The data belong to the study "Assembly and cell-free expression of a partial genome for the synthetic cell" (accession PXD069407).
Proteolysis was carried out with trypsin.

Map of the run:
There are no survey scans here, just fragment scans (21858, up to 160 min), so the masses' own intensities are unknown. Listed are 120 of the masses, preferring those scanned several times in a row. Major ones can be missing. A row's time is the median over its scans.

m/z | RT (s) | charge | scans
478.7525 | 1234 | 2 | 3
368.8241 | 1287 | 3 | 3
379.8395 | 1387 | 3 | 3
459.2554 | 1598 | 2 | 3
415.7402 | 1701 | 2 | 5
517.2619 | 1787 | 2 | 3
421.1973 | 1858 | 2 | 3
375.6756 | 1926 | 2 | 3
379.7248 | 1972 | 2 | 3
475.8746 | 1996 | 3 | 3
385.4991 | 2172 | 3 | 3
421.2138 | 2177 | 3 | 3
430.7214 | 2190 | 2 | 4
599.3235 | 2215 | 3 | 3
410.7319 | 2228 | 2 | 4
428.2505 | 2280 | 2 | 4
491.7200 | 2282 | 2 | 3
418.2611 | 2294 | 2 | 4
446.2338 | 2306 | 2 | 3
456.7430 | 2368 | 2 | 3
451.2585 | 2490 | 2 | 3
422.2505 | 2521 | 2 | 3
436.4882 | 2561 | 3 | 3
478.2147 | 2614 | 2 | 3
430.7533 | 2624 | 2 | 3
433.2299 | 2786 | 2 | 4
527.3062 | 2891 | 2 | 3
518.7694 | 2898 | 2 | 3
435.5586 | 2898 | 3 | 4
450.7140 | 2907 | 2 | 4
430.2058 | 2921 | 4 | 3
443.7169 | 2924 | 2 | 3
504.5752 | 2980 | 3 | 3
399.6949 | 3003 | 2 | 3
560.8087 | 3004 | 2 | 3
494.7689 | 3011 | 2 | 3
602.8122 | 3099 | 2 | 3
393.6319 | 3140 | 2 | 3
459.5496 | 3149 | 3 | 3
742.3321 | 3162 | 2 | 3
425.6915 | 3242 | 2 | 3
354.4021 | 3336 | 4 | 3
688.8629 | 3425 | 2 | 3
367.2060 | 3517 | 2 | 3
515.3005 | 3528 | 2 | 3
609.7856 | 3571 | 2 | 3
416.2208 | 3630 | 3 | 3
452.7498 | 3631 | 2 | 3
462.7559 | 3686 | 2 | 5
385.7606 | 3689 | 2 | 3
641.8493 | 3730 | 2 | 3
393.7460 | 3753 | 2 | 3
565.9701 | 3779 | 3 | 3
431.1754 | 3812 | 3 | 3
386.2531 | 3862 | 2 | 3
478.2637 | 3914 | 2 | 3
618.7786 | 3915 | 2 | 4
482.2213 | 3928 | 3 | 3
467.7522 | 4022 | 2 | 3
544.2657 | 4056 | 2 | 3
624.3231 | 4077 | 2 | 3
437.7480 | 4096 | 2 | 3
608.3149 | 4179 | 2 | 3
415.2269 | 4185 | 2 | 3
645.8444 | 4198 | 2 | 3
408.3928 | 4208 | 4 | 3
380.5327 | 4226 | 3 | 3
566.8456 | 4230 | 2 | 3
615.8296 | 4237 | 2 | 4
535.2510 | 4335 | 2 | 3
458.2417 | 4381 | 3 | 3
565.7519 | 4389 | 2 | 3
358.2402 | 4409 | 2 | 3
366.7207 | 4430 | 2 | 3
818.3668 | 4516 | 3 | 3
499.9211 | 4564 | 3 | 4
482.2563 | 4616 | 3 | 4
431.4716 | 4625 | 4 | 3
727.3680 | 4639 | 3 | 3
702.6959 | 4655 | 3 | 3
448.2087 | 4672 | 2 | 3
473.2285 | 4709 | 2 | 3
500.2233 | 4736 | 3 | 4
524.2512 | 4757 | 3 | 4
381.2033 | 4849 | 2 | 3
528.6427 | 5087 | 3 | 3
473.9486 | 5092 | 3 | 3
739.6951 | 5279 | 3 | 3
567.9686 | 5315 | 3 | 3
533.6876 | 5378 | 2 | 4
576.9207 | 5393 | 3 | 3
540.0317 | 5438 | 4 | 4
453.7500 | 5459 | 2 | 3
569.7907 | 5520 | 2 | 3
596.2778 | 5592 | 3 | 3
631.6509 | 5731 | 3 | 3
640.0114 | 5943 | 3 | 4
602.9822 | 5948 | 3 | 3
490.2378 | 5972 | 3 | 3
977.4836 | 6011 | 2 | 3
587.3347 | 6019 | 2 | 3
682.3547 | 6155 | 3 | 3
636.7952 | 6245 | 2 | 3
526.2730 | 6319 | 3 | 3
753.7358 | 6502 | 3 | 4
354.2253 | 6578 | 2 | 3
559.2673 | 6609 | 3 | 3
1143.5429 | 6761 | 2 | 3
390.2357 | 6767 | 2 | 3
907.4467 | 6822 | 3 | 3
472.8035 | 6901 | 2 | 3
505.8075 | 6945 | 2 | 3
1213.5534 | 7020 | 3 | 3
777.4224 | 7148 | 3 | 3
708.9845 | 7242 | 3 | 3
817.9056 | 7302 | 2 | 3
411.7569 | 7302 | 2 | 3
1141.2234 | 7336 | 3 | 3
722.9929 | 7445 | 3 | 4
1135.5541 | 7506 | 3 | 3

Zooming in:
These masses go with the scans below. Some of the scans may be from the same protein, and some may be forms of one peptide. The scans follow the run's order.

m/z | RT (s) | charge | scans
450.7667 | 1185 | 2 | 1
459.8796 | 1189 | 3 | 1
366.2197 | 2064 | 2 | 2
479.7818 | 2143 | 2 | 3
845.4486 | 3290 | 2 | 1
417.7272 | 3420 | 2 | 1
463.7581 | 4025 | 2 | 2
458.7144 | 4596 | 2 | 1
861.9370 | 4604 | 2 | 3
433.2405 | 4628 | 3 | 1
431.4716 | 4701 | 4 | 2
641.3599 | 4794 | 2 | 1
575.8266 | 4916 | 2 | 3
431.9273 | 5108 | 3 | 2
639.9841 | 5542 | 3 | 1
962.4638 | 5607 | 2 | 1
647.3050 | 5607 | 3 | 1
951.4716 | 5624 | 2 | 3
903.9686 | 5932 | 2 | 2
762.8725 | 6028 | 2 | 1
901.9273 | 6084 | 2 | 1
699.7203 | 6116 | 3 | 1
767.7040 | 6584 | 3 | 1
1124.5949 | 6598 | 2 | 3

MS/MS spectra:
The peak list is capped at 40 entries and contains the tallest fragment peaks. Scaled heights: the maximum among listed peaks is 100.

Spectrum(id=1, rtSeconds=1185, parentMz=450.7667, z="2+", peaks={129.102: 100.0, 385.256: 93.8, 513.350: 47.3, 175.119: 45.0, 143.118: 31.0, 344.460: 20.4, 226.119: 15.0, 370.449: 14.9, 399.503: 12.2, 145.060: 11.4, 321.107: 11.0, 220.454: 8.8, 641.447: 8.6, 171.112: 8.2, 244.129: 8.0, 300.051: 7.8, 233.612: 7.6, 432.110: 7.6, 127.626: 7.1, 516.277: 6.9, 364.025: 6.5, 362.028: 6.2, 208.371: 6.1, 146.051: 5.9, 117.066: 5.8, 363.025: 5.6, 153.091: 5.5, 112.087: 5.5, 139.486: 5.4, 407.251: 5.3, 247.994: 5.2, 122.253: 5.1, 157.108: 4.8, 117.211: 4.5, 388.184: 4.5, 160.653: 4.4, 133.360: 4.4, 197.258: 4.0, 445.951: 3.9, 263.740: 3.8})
Labelled peaks: y1+ +R = 175.119, y3+ +PL = 385.256, y4+ +K = 513.350, y5+ +K = 641.447, y7++ +GD = 407.251, b2+ +SG = 145.060, b4+ +DK = 388.184, b5+ +K = 516.277, y1-H2O+ = 157.108, a2+ = 117.066, imm(R-NH3) = 112.087
Leading candidate: SGDKKPLR (99%)

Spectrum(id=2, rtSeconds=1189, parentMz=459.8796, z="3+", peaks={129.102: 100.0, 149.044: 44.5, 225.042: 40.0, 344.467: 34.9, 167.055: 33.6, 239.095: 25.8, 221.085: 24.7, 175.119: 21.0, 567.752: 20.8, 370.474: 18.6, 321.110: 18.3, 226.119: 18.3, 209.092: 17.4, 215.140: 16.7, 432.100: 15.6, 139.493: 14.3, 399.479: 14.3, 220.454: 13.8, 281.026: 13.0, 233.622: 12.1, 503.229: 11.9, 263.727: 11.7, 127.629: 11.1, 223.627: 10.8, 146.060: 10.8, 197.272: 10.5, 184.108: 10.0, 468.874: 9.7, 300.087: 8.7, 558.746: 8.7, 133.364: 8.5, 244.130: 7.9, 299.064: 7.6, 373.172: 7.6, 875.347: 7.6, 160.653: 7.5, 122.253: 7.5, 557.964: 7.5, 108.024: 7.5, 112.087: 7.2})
Labelled peaks: y1+ +R = 175.119, y3++ +DR = 223.627, y8++ = 503.229, y9++ +E = 567.752, b2+ +DK = 244.130, b3+ +E = 373.172, y7-NH3+ = 875.347, y9-H2O++ = 558.746, b2-H2O+ = 226.119, imm(R-NH3) = 112.087
Leading candidate: DKEISEDDDRR (90%)

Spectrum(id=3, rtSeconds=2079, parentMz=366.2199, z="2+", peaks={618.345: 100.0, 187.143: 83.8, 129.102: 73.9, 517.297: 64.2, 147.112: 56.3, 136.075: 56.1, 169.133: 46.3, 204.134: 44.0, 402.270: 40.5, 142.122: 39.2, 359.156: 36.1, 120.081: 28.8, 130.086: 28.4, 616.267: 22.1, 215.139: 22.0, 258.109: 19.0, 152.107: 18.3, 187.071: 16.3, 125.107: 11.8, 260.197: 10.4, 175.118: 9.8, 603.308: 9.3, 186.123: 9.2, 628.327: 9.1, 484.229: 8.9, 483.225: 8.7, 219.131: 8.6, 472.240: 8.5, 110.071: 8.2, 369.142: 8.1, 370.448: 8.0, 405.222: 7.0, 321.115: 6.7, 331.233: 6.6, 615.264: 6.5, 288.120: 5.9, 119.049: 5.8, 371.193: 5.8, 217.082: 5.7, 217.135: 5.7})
Labelled peaks: y1+ +K = 147.112, y2+ +I = 260.197, y3+ +A = 331.233, y4+ +A = 402.270, y5+ +D = 517.297, y6+ +T = 618.345, b2+ +LT = 215.139, b5+ +DAA = 472.240, y1-H2O+ = 129.102, y1-NH3+ = 130.086, a2+ = 187.143, internal DA = 187.071, internal TD = 217.082, internal DAA = 258.109, internal TDA = 288.120, internal TDAA = 359.156, internal DAAI = 371.193
Leading candidate: LTDAAIK (99%)

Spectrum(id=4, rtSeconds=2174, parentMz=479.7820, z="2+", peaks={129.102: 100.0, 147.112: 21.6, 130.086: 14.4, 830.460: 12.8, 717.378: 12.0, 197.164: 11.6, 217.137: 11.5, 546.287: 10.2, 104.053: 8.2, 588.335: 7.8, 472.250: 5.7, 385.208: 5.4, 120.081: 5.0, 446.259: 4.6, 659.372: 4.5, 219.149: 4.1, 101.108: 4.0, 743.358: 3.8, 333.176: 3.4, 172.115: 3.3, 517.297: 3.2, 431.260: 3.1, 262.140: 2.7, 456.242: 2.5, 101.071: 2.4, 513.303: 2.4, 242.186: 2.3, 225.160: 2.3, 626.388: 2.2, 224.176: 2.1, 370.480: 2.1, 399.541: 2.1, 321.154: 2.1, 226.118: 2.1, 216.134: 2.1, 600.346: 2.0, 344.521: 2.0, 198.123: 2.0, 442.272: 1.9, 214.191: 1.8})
Labelled peaks: y1+ +K = 147.112, y2+ +D = 262.140, y3+ +A = 333.176, y4+ +L = 446.259, y5+ +A = 517.297, y6+ +A = 588.335, y7+ +E = 717.378, y8+ +I = 830.460, b2+ +KI = 242.186, b5+ +EAA = 513.303, b6+ +L = 626.388, y1-H2O+ = 129.102, y1-NH3+ = 130.086, b2-H2O+ = 224.176, b2-NH3+ = 225.160, a1+ = 101.108, a2+ = 214.191, internal IEAA = 385.208
Leading candidate: KIEAALADK (99%)

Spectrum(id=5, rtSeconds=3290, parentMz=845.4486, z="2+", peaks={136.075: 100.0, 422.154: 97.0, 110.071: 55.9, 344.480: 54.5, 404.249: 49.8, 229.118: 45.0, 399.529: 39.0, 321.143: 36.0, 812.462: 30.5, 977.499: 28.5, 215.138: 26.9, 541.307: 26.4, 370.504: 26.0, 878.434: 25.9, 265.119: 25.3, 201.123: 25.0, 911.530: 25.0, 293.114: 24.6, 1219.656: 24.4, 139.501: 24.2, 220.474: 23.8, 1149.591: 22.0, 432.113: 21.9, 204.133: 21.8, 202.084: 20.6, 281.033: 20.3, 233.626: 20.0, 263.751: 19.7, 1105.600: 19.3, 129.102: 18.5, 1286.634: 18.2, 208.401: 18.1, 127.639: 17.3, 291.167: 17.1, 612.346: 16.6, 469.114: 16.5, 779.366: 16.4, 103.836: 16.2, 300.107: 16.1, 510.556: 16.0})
Labelled peaks: y2+ +GK = 204.133, y3+ +S = 291.167, y4+ +I = 404.249, y5+ +H = 541.307, y6+ +A = 612.346, y8+ +VT = 812.462, y9+ +V = 911.530, y11+ +GH = 1105.600, y12+ +N = 1219.656, b2+ +VE = 229.118, b7+ = 779.366, b8+ +V = 878.434, b9+ +V = 977.499, b11+ +TA = 1149.591, b12+ +H = 1286.634, y1-H2O+ = 129.102, a2+ = 201.123, imm(H) = 110.071
Leading candidate: VELENGHVVTAHISGK (99%)

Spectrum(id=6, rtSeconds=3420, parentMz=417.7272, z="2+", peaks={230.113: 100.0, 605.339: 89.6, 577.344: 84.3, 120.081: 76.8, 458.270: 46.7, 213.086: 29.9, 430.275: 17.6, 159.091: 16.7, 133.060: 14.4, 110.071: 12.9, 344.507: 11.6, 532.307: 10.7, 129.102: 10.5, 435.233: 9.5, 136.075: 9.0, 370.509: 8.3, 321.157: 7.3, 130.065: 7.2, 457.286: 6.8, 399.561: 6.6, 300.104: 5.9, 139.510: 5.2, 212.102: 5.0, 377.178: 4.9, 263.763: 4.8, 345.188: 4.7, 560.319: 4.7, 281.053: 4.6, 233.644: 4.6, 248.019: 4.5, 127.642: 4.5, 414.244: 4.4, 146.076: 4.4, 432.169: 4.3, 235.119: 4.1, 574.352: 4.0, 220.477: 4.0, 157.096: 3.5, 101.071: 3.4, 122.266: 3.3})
Labelled peaks: y1+ +N = 133.060, y2+ +P = 230.113, y3+ +F = 377.178, b3+ +RST = 345.188, b4+ +I = 458.270, b5+ +F = 605.339, y2-H2O+ = 212.102, y2-NH3+ = 213.086, a4+ = 430.275, a5+ = 577.344, imm(F) = 120.081
Leading candidate: RSTIFPN (90%)

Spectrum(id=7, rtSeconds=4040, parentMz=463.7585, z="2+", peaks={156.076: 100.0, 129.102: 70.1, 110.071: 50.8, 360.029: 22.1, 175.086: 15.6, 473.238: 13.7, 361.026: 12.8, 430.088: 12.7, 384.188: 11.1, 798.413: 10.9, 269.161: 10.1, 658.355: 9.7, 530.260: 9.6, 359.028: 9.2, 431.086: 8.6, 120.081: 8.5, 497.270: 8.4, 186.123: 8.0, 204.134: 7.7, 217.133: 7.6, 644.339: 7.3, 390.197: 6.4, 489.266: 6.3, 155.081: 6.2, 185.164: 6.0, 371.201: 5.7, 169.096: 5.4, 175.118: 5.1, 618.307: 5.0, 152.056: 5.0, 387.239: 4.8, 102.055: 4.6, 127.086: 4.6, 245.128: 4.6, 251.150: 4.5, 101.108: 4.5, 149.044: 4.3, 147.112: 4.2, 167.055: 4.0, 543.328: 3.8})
Labelled peaks: y1+ +H = 156.076, y2+ +L = 269.161, y3+ +D = 384.188, y4+ +I = 497.270, y5+ +F = 644.339, y6++ +P = 371.201, y7+ +G = 798.413, b2+ +KG = 186.123, b5+ +PFI = 543.328, b6+ +D = 658.355, y2-H2O+ = 251.150, b2-NH3+ = 169.096, a1+ = 101.108, internal GP-CO = 127.086, internal GP = 155.081, internal PF-CO = 217.133, internal PF = 245.128, internal PFID = 473.238, internal FIDL = 489.266, imm(H) = 110.071, imm(F) = 120.081
Leading candidate: KGPFIDLH (99%)

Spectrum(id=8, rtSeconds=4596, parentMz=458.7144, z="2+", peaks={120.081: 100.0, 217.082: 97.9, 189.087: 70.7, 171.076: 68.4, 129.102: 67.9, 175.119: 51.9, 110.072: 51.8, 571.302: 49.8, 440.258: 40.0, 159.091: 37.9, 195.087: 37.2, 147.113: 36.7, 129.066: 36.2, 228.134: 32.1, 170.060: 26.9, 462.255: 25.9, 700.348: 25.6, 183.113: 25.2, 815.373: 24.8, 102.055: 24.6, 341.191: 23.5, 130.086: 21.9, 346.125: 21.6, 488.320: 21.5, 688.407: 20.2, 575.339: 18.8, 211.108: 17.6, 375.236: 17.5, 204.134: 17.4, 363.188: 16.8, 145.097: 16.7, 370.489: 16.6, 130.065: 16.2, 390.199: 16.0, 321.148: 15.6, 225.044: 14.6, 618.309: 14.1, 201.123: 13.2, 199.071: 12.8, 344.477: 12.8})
Labelled peaks: y1+ +K = 147.113, y3+ +GH = 341.191, y4+ +V = 440.258, y5+ +M = 571.302, y6+ +E = 700.348, y7+ +D = 815.373, b2+ +TD = 217.082, b3+ +E = 346.125, y1-H2O+ = 129.102, y1-NH3+ = 130.086, b2-H2O+ = 199.071, a2+ = 189.087, imm(E) = 102.055, imm(H) = 110.072
Leading candidate: TDEMVGHK (99%)

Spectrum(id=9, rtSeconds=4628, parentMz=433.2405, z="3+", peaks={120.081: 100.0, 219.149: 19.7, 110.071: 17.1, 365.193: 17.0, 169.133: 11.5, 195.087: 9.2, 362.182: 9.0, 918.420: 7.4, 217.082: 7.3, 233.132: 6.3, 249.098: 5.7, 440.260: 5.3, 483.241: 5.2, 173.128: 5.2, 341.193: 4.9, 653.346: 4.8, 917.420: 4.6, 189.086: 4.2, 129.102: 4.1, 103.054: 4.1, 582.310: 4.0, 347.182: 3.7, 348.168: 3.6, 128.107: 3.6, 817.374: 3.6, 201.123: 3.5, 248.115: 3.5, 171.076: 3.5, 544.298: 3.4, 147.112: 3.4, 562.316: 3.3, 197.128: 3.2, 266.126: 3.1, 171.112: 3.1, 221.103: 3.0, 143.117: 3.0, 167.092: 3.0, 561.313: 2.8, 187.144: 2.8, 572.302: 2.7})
Labelled peaks: y4+ = 483.241, y5+ +V = 582.310, y6+ +A = 653.346, b2-CH4SO+ = 197.128, a2+ = 233.132, imm(H) = 110.071
Leading candidate: M[Oxidation]IGLTIAVHNGR (60%)

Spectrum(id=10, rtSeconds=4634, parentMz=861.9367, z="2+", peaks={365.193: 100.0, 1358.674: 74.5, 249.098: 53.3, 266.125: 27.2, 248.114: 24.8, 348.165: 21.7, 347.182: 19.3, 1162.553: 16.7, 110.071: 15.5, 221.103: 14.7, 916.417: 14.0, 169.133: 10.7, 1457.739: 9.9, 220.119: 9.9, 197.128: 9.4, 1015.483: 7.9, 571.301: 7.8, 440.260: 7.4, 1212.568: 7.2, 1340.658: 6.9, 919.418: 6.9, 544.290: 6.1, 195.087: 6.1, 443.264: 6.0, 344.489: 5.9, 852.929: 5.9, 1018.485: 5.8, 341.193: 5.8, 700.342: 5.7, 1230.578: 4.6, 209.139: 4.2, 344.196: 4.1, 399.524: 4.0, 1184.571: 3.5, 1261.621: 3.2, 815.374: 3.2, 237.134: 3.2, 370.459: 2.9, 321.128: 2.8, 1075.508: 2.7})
Relative to scan 8, this peptide measures about 806.44 Da heavier. Recurring here: scan 8's y3+, y4+, y5+, y6+ and y7+.
Labelled peaks: y3+ +GHK = 341.193, y4+ +V = 440.260, y5+ +M = 571.301, y6+ +E = 700.342, y7+ +D = 815.374, y8+ +T = 916.417, y9+ +V = 1015.483, y10+ +F = 1162.553, y11+ +V = 1261.621, y12+ +P = 1358.674, y13+ +V = 1457.739, b2+ +QH = 266.125, b3+ +V = 365.193, y12-H2O+ = 1340.658, b2-H2O+ = 248.114, b2-NH3+ = 249.098, b3-H2O+ = 347.182, b3-NH3+ = 348.165, b5-NH3+ = 544.290, precursor-H2O++ = 852.929, internal VP-CO = 169.133, internal GH = 195.087, internal VP = 197.128, internal HV-CO = 209.139, internal HV = 237.134, internal PVF = 344.196, internal VPVF = 443.264, imm(H) = 110.071
Leading candidate: QHVPVFVTDEMVGHK (99%)

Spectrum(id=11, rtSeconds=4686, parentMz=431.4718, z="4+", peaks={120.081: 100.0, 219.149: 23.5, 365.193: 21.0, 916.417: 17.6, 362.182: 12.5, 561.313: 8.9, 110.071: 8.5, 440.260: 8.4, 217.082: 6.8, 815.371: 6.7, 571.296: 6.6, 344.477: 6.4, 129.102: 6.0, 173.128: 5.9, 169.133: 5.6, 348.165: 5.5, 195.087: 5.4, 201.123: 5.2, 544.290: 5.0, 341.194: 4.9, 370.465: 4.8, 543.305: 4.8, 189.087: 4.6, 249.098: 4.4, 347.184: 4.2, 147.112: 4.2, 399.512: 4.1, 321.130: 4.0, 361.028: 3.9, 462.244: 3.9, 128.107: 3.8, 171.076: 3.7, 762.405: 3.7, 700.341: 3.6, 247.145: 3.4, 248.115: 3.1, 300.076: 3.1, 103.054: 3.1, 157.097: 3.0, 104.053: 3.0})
Same neutral mass as scan 10, at another charge. Shared peaks include that scan's b3+, y3+, y4+, y5+, y6+, y7+ and y8+.
Labelled peaks: y1+ +K = 147.112, y3+ +GH = 341.194, y4+ +V = 440.260, y5+ +M = 571.296, y6+ +E = 700.341, y7+ +D = 815.371, y8+ +T = 916.417, b3+ +QHV = 365.193, b4+ +P = 462.244, b5+ +V = 561.313, y1-H2O+ = 129.102, b2-H2O+ = 248.115, b2-NH3+ = 249.098, b3-H2O+ = 347.184, b3-NH3+ = 348.165, b5-H2O+ = 543.305, b5-NH3+ = 544.290, internal VG = 157.097, internal VT-CO = 173.128, internal TD-CO = 189.087, internal GH = 195.087, internal VT = 201.123, internal TD = 217.082, internal VF-CO = 219.149, internal VF = 247.145, imm(M) = 104.053, imm(H) = 110.071, imm(F) = 120.081
Leading candidate: QHVPVFVTDEMVGHK (99%)

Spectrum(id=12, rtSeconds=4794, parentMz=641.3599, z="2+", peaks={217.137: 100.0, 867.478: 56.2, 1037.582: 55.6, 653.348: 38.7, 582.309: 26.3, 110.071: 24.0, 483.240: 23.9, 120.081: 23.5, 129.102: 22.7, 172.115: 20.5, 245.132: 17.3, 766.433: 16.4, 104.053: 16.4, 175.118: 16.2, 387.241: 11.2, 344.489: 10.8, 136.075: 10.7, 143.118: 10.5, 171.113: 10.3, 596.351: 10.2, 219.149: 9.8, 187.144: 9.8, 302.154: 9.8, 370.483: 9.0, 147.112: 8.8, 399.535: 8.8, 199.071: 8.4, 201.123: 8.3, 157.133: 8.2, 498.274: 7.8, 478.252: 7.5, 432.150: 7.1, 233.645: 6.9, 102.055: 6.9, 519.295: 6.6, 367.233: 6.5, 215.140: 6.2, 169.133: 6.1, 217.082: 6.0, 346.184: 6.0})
Labelled peaks: y1+ +R = 175.118, y3+ +NG = 346.184, y4+ +H = 483.240, y5+ +V = 582.309, y6+ +A = 653.348, y7+ +I = 766.433, y8+ +T = 867.478, y10+ +GL = 1037.582, y10++ = 519.295, b2+ +MI = 245.132, b3+ +G = 302.154, b5-H2O+ = 498.274, a2+ = 217.137, internal IG-CO = 143.118, internal IG = 171.113, internal LT-CO = 187.144, internal LT = 215.140, imm(M) = 104.053, imm(H) = 110.071
Leading candidate: MIGLTIAVHNGR (99%)

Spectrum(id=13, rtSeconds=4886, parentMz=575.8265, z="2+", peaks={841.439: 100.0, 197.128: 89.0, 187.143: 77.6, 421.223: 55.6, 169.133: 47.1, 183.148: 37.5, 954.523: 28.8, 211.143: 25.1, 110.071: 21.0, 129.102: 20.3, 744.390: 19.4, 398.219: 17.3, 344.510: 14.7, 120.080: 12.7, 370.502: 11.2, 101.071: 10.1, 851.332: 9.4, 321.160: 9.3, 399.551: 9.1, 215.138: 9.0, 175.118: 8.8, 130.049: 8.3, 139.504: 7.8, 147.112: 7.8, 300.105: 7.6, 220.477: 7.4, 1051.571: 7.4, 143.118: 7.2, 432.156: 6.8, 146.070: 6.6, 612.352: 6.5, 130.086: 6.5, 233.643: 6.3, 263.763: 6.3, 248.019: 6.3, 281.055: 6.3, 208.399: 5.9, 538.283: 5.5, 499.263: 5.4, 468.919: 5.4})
Labelled peaks: y1+ +R = 175.118, y6+ = 744.390, y7+ +P = 841.439, y7++ = 421.223, y8+ +L = 954.523, y9+ +P = 1051.571, b2+ +VP = 197.128, a2+ = 169.133, internal PL-CO = 183.148, internal LT-CO = 187.143, internal PL = 211.143, internal LT = 215.138, internal PPLTE = 538.283
Leading candidate: VPLPPLTEER (99%)

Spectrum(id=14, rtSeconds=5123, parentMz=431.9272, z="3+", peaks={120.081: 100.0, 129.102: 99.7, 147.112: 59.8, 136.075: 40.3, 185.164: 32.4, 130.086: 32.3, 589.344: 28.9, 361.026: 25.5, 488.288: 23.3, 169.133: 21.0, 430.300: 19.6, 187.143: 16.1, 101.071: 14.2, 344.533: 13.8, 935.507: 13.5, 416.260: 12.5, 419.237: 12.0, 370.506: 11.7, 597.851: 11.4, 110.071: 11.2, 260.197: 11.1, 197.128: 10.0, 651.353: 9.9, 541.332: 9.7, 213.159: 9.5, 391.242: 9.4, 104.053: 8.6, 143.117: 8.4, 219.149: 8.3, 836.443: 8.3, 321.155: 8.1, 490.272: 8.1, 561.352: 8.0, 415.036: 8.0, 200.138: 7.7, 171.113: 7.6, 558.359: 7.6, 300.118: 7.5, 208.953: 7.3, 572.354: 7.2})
Labelled peaks: y1+ +K = 147.112, y2+ +I = 260.197, y4+ +AV = 430.300, y5+ +Q = 558.359, y10++ = 597.851, b3+ +VYR = 419.237, b5+ +VA = 589.344, b8+ +FQA = 935.507, y1-H2O+ = 129.102, y1-NH3+ = 130.086, y5-NH3+ = 541.332, a3+ = 391.242, a5+ = 561.352, internal VA-CO = 143.117, internal VA = 171.113, internal VI-CO = 185.164, internal VI = 213.159, internal YRVA = 490.272, imm(Q) = 101.071, imm(F) = 120.081, imm(Y) = 136.075
Leading candidate: VYRVAFQAVIK (99%)

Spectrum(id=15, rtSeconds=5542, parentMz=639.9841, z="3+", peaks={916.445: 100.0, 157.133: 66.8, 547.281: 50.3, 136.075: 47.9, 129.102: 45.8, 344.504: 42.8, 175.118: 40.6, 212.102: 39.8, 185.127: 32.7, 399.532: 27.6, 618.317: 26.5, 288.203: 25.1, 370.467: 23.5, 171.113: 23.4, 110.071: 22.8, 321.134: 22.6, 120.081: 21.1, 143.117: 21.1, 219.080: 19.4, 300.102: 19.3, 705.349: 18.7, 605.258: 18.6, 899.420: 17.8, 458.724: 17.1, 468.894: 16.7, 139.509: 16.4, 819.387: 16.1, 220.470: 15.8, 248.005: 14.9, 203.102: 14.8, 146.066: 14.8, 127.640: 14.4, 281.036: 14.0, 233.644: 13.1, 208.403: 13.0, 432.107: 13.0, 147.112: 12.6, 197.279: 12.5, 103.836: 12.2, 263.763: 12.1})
Labelled peaks: y1+ +R = 175.118, y2+ +I = 288.203, y5+ +GSD = 547.281, y6+ +A = 618.317, y7+ +S = 705.349, y8+ +N = 819.387, y9+ +P = 916.445, y9++ = 458.724, b2+ +AI = 185.127, b6+ = 605.258, y9-NH3+ = 899.420, a2+ = 157.133, internal LG-CO = 143.117, internal LG = 171.113, internal NP = 212.102, internal M[Oxidation]A = 219.080
Leading candidate: AIM[Oxidation]ASDLGLNPNSAGSDIR (99%)

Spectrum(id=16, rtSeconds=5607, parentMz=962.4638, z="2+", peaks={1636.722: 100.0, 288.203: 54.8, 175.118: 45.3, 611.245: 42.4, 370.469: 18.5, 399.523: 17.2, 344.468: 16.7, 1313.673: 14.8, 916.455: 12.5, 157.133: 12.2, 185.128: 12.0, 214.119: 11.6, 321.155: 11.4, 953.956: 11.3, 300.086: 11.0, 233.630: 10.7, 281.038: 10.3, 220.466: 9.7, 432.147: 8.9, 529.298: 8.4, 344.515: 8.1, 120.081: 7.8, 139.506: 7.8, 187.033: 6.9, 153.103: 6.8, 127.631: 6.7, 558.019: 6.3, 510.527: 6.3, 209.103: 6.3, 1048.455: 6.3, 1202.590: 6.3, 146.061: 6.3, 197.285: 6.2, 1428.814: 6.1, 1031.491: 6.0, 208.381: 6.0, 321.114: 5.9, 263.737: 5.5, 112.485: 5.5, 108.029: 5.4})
Labelled peaks: y1+ +R = 175.118, y2+ +I = 288.203, y9+ = 916.455, y13+ = 1313.673, b2+ +AI = 185.128, b6+ = 611.245, b17+ = 1636.722, a2+ = 157.133, precursor-NH3++ = 953.956
Leading candidate: AIMASDLGLNPNSAGSDIR and a sodium ion in place of a proton (+21.982 Da), position not fixed by the fragments (40%)

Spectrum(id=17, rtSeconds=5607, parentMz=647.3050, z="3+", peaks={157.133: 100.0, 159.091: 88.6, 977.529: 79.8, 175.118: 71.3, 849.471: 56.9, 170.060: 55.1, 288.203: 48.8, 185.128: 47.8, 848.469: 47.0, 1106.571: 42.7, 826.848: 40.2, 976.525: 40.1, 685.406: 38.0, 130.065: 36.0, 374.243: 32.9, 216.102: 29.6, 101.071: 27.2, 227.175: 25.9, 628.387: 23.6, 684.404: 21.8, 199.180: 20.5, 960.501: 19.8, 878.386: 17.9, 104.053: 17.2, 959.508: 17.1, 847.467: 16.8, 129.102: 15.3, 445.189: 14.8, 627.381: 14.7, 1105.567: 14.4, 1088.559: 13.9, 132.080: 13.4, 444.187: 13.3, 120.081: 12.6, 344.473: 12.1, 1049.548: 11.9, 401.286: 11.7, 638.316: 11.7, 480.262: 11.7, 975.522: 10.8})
Labelled peaks: nothing assigned
Leading candidate: unknown

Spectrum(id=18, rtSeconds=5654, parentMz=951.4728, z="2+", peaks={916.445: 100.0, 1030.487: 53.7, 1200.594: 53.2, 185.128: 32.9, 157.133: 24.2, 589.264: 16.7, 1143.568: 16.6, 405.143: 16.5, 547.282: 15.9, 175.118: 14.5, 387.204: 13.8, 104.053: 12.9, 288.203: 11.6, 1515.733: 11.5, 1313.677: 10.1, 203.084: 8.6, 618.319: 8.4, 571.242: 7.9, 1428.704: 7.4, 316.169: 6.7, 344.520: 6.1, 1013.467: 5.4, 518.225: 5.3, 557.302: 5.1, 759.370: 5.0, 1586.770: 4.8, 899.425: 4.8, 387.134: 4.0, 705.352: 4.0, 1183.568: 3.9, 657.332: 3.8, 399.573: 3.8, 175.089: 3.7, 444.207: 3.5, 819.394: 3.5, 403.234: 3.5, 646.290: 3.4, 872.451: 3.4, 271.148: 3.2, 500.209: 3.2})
Against scan 15, the neutral mass is about 16.00 Da lighter. Recurring here: scan 15's b2+, y1+, y2+, y5+, y6+, y7+, y8+ and y9+. Shifted by that mass: scan 15's b6+ to 589.264.
Labelled peaks: y1+ +R = 175.118, y2+ +I = 288.203, y3+ +D = 403.234, y5+ +GS = 547.282, y6+ +A = 618.319, y7+ +S = 705.352, y8+ +N = 819.394, y9+ +P = 916.445, y10+ +N = 1030.487, y11+ +L = 1143.568, y12+ +G = 1200.594, y13+ +L = 1313.677, y14+ +D = 1428.704, y15+ +S = 1515.733, y16+ +A = 1586.770, b2+ +AI = 185.128, b3+ +M = 316.169, b4+ +A = 387.204, b6+ +SD = 589.264, b8+ +LG = 759.370, b9+ +L = 872.451, y9-NH3+ = 899.425, y10-NH3+ = 1013.467, y12-NH3+ = 1183.568, a2+ = 157.133, internal MA-CO = 175.089, internal MA = 203.084, internal MASD = 405.143, imm(M) = 104.053
Leading candidate: AIMASDLGLNPNSAGSDIR (99%)

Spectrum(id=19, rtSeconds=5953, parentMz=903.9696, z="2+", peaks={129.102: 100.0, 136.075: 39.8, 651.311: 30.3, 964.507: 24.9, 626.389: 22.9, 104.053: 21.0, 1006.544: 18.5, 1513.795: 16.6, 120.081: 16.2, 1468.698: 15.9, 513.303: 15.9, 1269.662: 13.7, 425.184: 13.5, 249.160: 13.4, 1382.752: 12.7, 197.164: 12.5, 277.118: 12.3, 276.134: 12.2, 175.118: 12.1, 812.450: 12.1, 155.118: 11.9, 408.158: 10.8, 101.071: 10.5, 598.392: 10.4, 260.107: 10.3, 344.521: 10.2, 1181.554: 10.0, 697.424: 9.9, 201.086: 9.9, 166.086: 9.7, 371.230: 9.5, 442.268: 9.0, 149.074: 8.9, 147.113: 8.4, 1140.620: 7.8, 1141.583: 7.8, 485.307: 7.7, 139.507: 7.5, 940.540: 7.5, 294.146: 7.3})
Against scan 4, this peptide measures about 848.38 Da heavier. Recurring here: that scan's b5+ and b6+. Shifted by that mass: that scan's y3+ to 1181.554 (y10+ here).
Labelled peaks: y1+ +F = 166.086, y2+ +Q = 294.146, y3+ +M = 425.184, y10+ = 1181.554, b3+ +KIE = 371.230, b4+ +A = 442.268, b5+ +A = 513.303, b6+ +L = 626.389, b7+ +A = 697.424, b8+ +D = 812.450, b9+ +K = 940.540, b11+ +EA = 1140.620, b12+ +E = 1269.662, b13+ +L = 1382.752, b14+ +M = 1513.795, y2-H2O+ = 276.134, y2-NH3+ = 277.118, y3-NH3+ = 408.158, a5+ = 485.307, a6+ = 598.392, imm(Q) = 101.071, imm(M) = 104.053, imm(F) = 120.081
Leading candidate: KIEAALADKEAELMQF (99%)

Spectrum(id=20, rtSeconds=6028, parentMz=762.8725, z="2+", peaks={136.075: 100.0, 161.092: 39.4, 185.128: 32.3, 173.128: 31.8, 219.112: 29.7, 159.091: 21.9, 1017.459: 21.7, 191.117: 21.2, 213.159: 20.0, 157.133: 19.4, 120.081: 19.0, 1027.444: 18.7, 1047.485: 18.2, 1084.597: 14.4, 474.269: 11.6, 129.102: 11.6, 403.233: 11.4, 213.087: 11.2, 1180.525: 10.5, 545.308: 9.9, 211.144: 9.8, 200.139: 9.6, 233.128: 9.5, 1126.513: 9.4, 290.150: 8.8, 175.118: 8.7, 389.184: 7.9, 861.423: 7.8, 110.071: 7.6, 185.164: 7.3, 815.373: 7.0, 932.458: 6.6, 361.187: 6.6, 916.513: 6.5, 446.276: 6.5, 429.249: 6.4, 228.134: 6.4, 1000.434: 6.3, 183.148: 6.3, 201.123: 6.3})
Labelled peaks: nothing assigned
Leading candidate: none found

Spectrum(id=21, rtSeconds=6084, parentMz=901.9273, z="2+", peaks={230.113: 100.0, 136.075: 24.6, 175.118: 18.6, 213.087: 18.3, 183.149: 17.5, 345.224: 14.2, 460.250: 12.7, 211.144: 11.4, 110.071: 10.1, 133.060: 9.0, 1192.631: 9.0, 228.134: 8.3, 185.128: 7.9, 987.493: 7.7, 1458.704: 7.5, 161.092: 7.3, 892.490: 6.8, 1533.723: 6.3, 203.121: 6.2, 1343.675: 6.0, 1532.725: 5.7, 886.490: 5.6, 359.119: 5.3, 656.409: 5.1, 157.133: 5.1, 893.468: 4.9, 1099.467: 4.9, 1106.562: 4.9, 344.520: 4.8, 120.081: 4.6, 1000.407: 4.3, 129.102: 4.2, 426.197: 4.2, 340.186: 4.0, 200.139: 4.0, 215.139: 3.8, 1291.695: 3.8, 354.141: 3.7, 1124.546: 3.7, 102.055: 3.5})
Labelled peaks: y1+ +N = 133.060, y2+ +P = 230.113, y8+ = 886.490, b3+ +EDN = 359.119, y2-NH3+ = 213.087, b9-H2O+ = 1000.407, b10-H2O+ = 1099.467, a1+ = 102.055
Leading candidate: EDNIEMQGTVLETLPN (85%)

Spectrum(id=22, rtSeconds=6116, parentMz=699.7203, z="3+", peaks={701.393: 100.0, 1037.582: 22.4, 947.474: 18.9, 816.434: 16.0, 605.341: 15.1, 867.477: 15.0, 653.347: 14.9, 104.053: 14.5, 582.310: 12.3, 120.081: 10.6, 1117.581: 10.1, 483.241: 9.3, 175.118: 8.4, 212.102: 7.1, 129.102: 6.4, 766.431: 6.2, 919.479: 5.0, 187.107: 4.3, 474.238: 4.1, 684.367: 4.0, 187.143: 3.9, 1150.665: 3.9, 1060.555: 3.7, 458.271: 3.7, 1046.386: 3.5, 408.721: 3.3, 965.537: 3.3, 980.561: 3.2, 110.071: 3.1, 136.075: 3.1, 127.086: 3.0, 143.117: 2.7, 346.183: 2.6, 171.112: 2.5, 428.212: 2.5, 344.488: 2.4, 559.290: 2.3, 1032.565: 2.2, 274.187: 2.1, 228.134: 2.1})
Compared with scan 12, this peptide measures about 815.43 Da heavier. Recurring here: that scan's y1+, y3+, y4+, y5+, y6+, y7+, y8+ and y10+. Shifted by that mass: that scan's b2+ to 1060.555 (b9+ here), b3+ to 1117.581 (b10+ here).
Labelled peaks: y1+ +R = 175.118, y3+ +NG = 346.183, y4+ +H = 483.241, y5+ +V = 582.310, y6+ +A = 653.347, y7+ +I = 766.431, y8+ +T = 867.477, y9+ +L = 980.561, y10+ +G = 1037.582, y11+ +I = 1150.665, b4+ = 458.271, b5+ +F = 605.341, b7+ +PN = 816.434, b7++ = 408.721, b8+ +M = 947.474, b8++ = 474.238, b9+ +I = 1060.555, b10+ +G = 1117.581, b10++ = 559.290, a8+ = 919.479, a9+ = 1032.565, internal IG-CO = 143.117, internal IG = 171.112, internal PN = 212.102, imm(M) = 104.053, imm(H) = 110.071, imm(F) = 120.081
Leading candidate: RSTIFPNMIGLTIAVHNGR (99%)

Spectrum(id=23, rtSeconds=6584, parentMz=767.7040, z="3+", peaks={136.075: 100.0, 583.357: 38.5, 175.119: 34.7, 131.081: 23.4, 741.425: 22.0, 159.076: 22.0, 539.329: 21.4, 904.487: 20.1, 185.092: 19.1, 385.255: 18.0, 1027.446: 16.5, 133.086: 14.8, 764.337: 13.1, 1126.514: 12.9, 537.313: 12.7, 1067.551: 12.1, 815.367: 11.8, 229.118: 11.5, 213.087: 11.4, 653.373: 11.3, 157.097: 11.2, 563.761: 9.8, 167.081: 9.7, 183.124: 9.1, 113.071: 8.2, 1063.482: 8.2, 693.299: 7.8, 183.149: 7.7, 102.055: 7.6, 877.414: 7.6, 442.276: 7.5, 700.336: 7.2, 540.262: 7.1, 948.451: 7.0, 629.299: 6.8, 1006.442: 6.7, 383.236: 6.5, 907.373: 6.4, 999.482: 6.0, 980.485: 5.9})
Labelled peaks: y1+ +R = 175.119, y3+ +PL = 385.255, y5+ +PT = 583.357, y7+ +GT = 741.425, y8+ +Y = 904.487, y9+ +Y = 1067.551, b2+ +AS = 159.076, b9+ = 907.373, b10+ +V = 1006.442, a2+ = 131.081, internal SP-CO = 157.097, internal SP-H2O = 167.081, internal SP = 185.092, internal VE = 229.118, imm(E) = 102.055, imm(Y) = 136.075
Leading candidate: ASPSLLDGIVVEYYGTPTPLR plus an iron(III) ion in place of three protons (+52.911 Da), site not determined (40%)

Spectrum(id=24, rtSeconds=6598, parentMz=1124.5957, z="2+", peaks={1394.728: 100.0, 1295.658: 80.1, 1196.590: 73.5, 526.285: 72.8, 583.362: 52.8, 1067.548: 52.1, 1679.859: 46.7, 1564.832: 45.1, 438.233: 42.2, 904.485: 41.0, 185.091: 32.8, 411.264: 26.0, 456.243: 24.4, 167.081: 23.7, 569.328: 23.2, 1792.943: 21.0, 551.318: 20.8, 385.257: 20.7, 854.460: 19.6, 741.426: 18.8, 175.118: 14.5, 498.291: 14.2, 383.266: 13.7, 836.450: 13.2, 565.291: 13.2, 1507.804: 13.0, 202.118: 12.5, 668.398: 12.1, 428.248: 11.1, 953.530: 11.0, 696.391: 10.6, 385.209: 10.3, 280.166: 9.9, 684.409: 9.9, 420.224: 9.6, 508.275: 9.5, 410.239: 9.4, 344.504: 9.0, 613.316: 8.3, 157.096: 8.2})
Labelled peaks: y1+ +R = 175.118, y3+ +PL = 385.257, y7+ = 741.426, y8+ +Y = 904.485, y9+ +Y = 1067.548, y10+ +E = 1196.590, y11+ +V = 1295.658, y12+ +V = 1394.728, y13+ +I = 1507.804, y14+ +G = 1564.832, y15+ +D = 1679.859, y16+ +L = 1792.943, b5+ = 456.243, b6+ +L = 569.328, b9+ +DGI = 854.460, b10+ +V = 953.530, b5-H2O+ = 438.233, b6-H2O+ = 551.318, b9-H2O+ = 836.450, a5+ = 428.248, internal SP-CO = 157.096, internal SP-H2O = 167.081, internal SP = 185.091, internal SPSL = 385.209, internal PSLLD = 526.285
Leading candidate: ASPSLLDGIVVEYYGTPTPLR (99%)

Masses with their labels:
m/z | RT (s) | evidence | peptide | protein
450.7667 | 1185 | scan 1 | SGDKKPLR | rpsS
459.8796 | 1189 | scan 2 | DKEISEDDDRR | frr
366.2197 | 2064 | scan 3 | LTDAAIK | frr
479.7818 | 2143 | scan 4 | KIEAALADK | frr
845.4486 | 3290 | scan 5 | VELENGHVVTAHISGK | infA
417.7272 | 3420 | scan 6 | RSTIFPN | rpsS
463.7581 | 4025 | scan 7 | KGPFIDLH | rpsS
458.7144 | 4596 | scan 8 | TDEMVGHK | rpsS
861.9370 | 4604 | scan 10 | QHVPVFVTDEMVGHK | rpsS
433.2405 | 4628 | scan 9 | M[Oxidation]IGLTIAVHNGR (uncertain) | rpsS, if the peptide is right
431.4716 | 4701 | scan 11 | QHVPVFVTDEMVGHK | rpsS
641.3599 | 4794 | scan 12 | MIGLTIAVHNGR | rpsS
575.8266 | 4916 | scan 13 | VPLPPLTEER | frr
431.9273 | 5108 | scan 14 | VYRVAFQAVIK | rplT
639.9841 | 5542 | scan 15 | AIM[Oxidation]ASDLGLNPNSAGSDIR | frr
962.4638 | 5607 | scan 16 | AIMASDLGLNPNSAGSDIR and a sodium ion in place of a proton (+21.982 Da), position not fixed by the fragments (only a guess) | frr, if the peptide is right
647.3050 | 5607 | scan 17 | unassigned | -
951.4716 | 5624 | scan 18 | AIMASDLGLNPNSAGSDIR | frr
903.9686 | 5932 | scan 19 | KIEAALADKEAELMQF | frr
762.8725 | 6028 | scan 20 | unassigned | -
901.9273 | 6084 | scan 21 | EDNIEMQGTVLETLPN | infA
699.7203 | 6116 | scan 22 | RSTIFPNMIGLTIAVHNGR | rpsS
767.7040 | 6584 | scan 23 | ASPSLLDGIVVEYYGTPTPLR + an iron(III) ion in place of three protons (+52.911 Da) (site open) (only a guess) | frr, if the peptide is right
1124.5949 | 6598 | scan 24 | ASPSLLDGIVVEYYGTPTPLR | frr

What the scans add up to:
- Scans 1, 6, 7, 8, 10, 11, 12 and 22: 7 peptides of Small ribosomal subunit protein uS19 (rpsS, P0A7U5, Escherichia coli). These scans cover residues 7-14, 25-32 and 37-70 of its 92 residues. Scan 9 may belong here too.
- Scans 2, 3, 4, 13, 15, 18, 19 and 24: 7 peptides of Ribosome-recycling factor (frr, P0A807, Escherichia coli). These scans cover residues 32-52, 81-109, 145-155 and 163-185 of its 185 residues. Scans 16 and 23 may belong here too.
- Scans 5 and 21: 2 peptides of Translation initiation factor IF-1 (infA, P69224, Escherichia coli). These scans cover residues 4-19 and 24-39 of its 72 residues.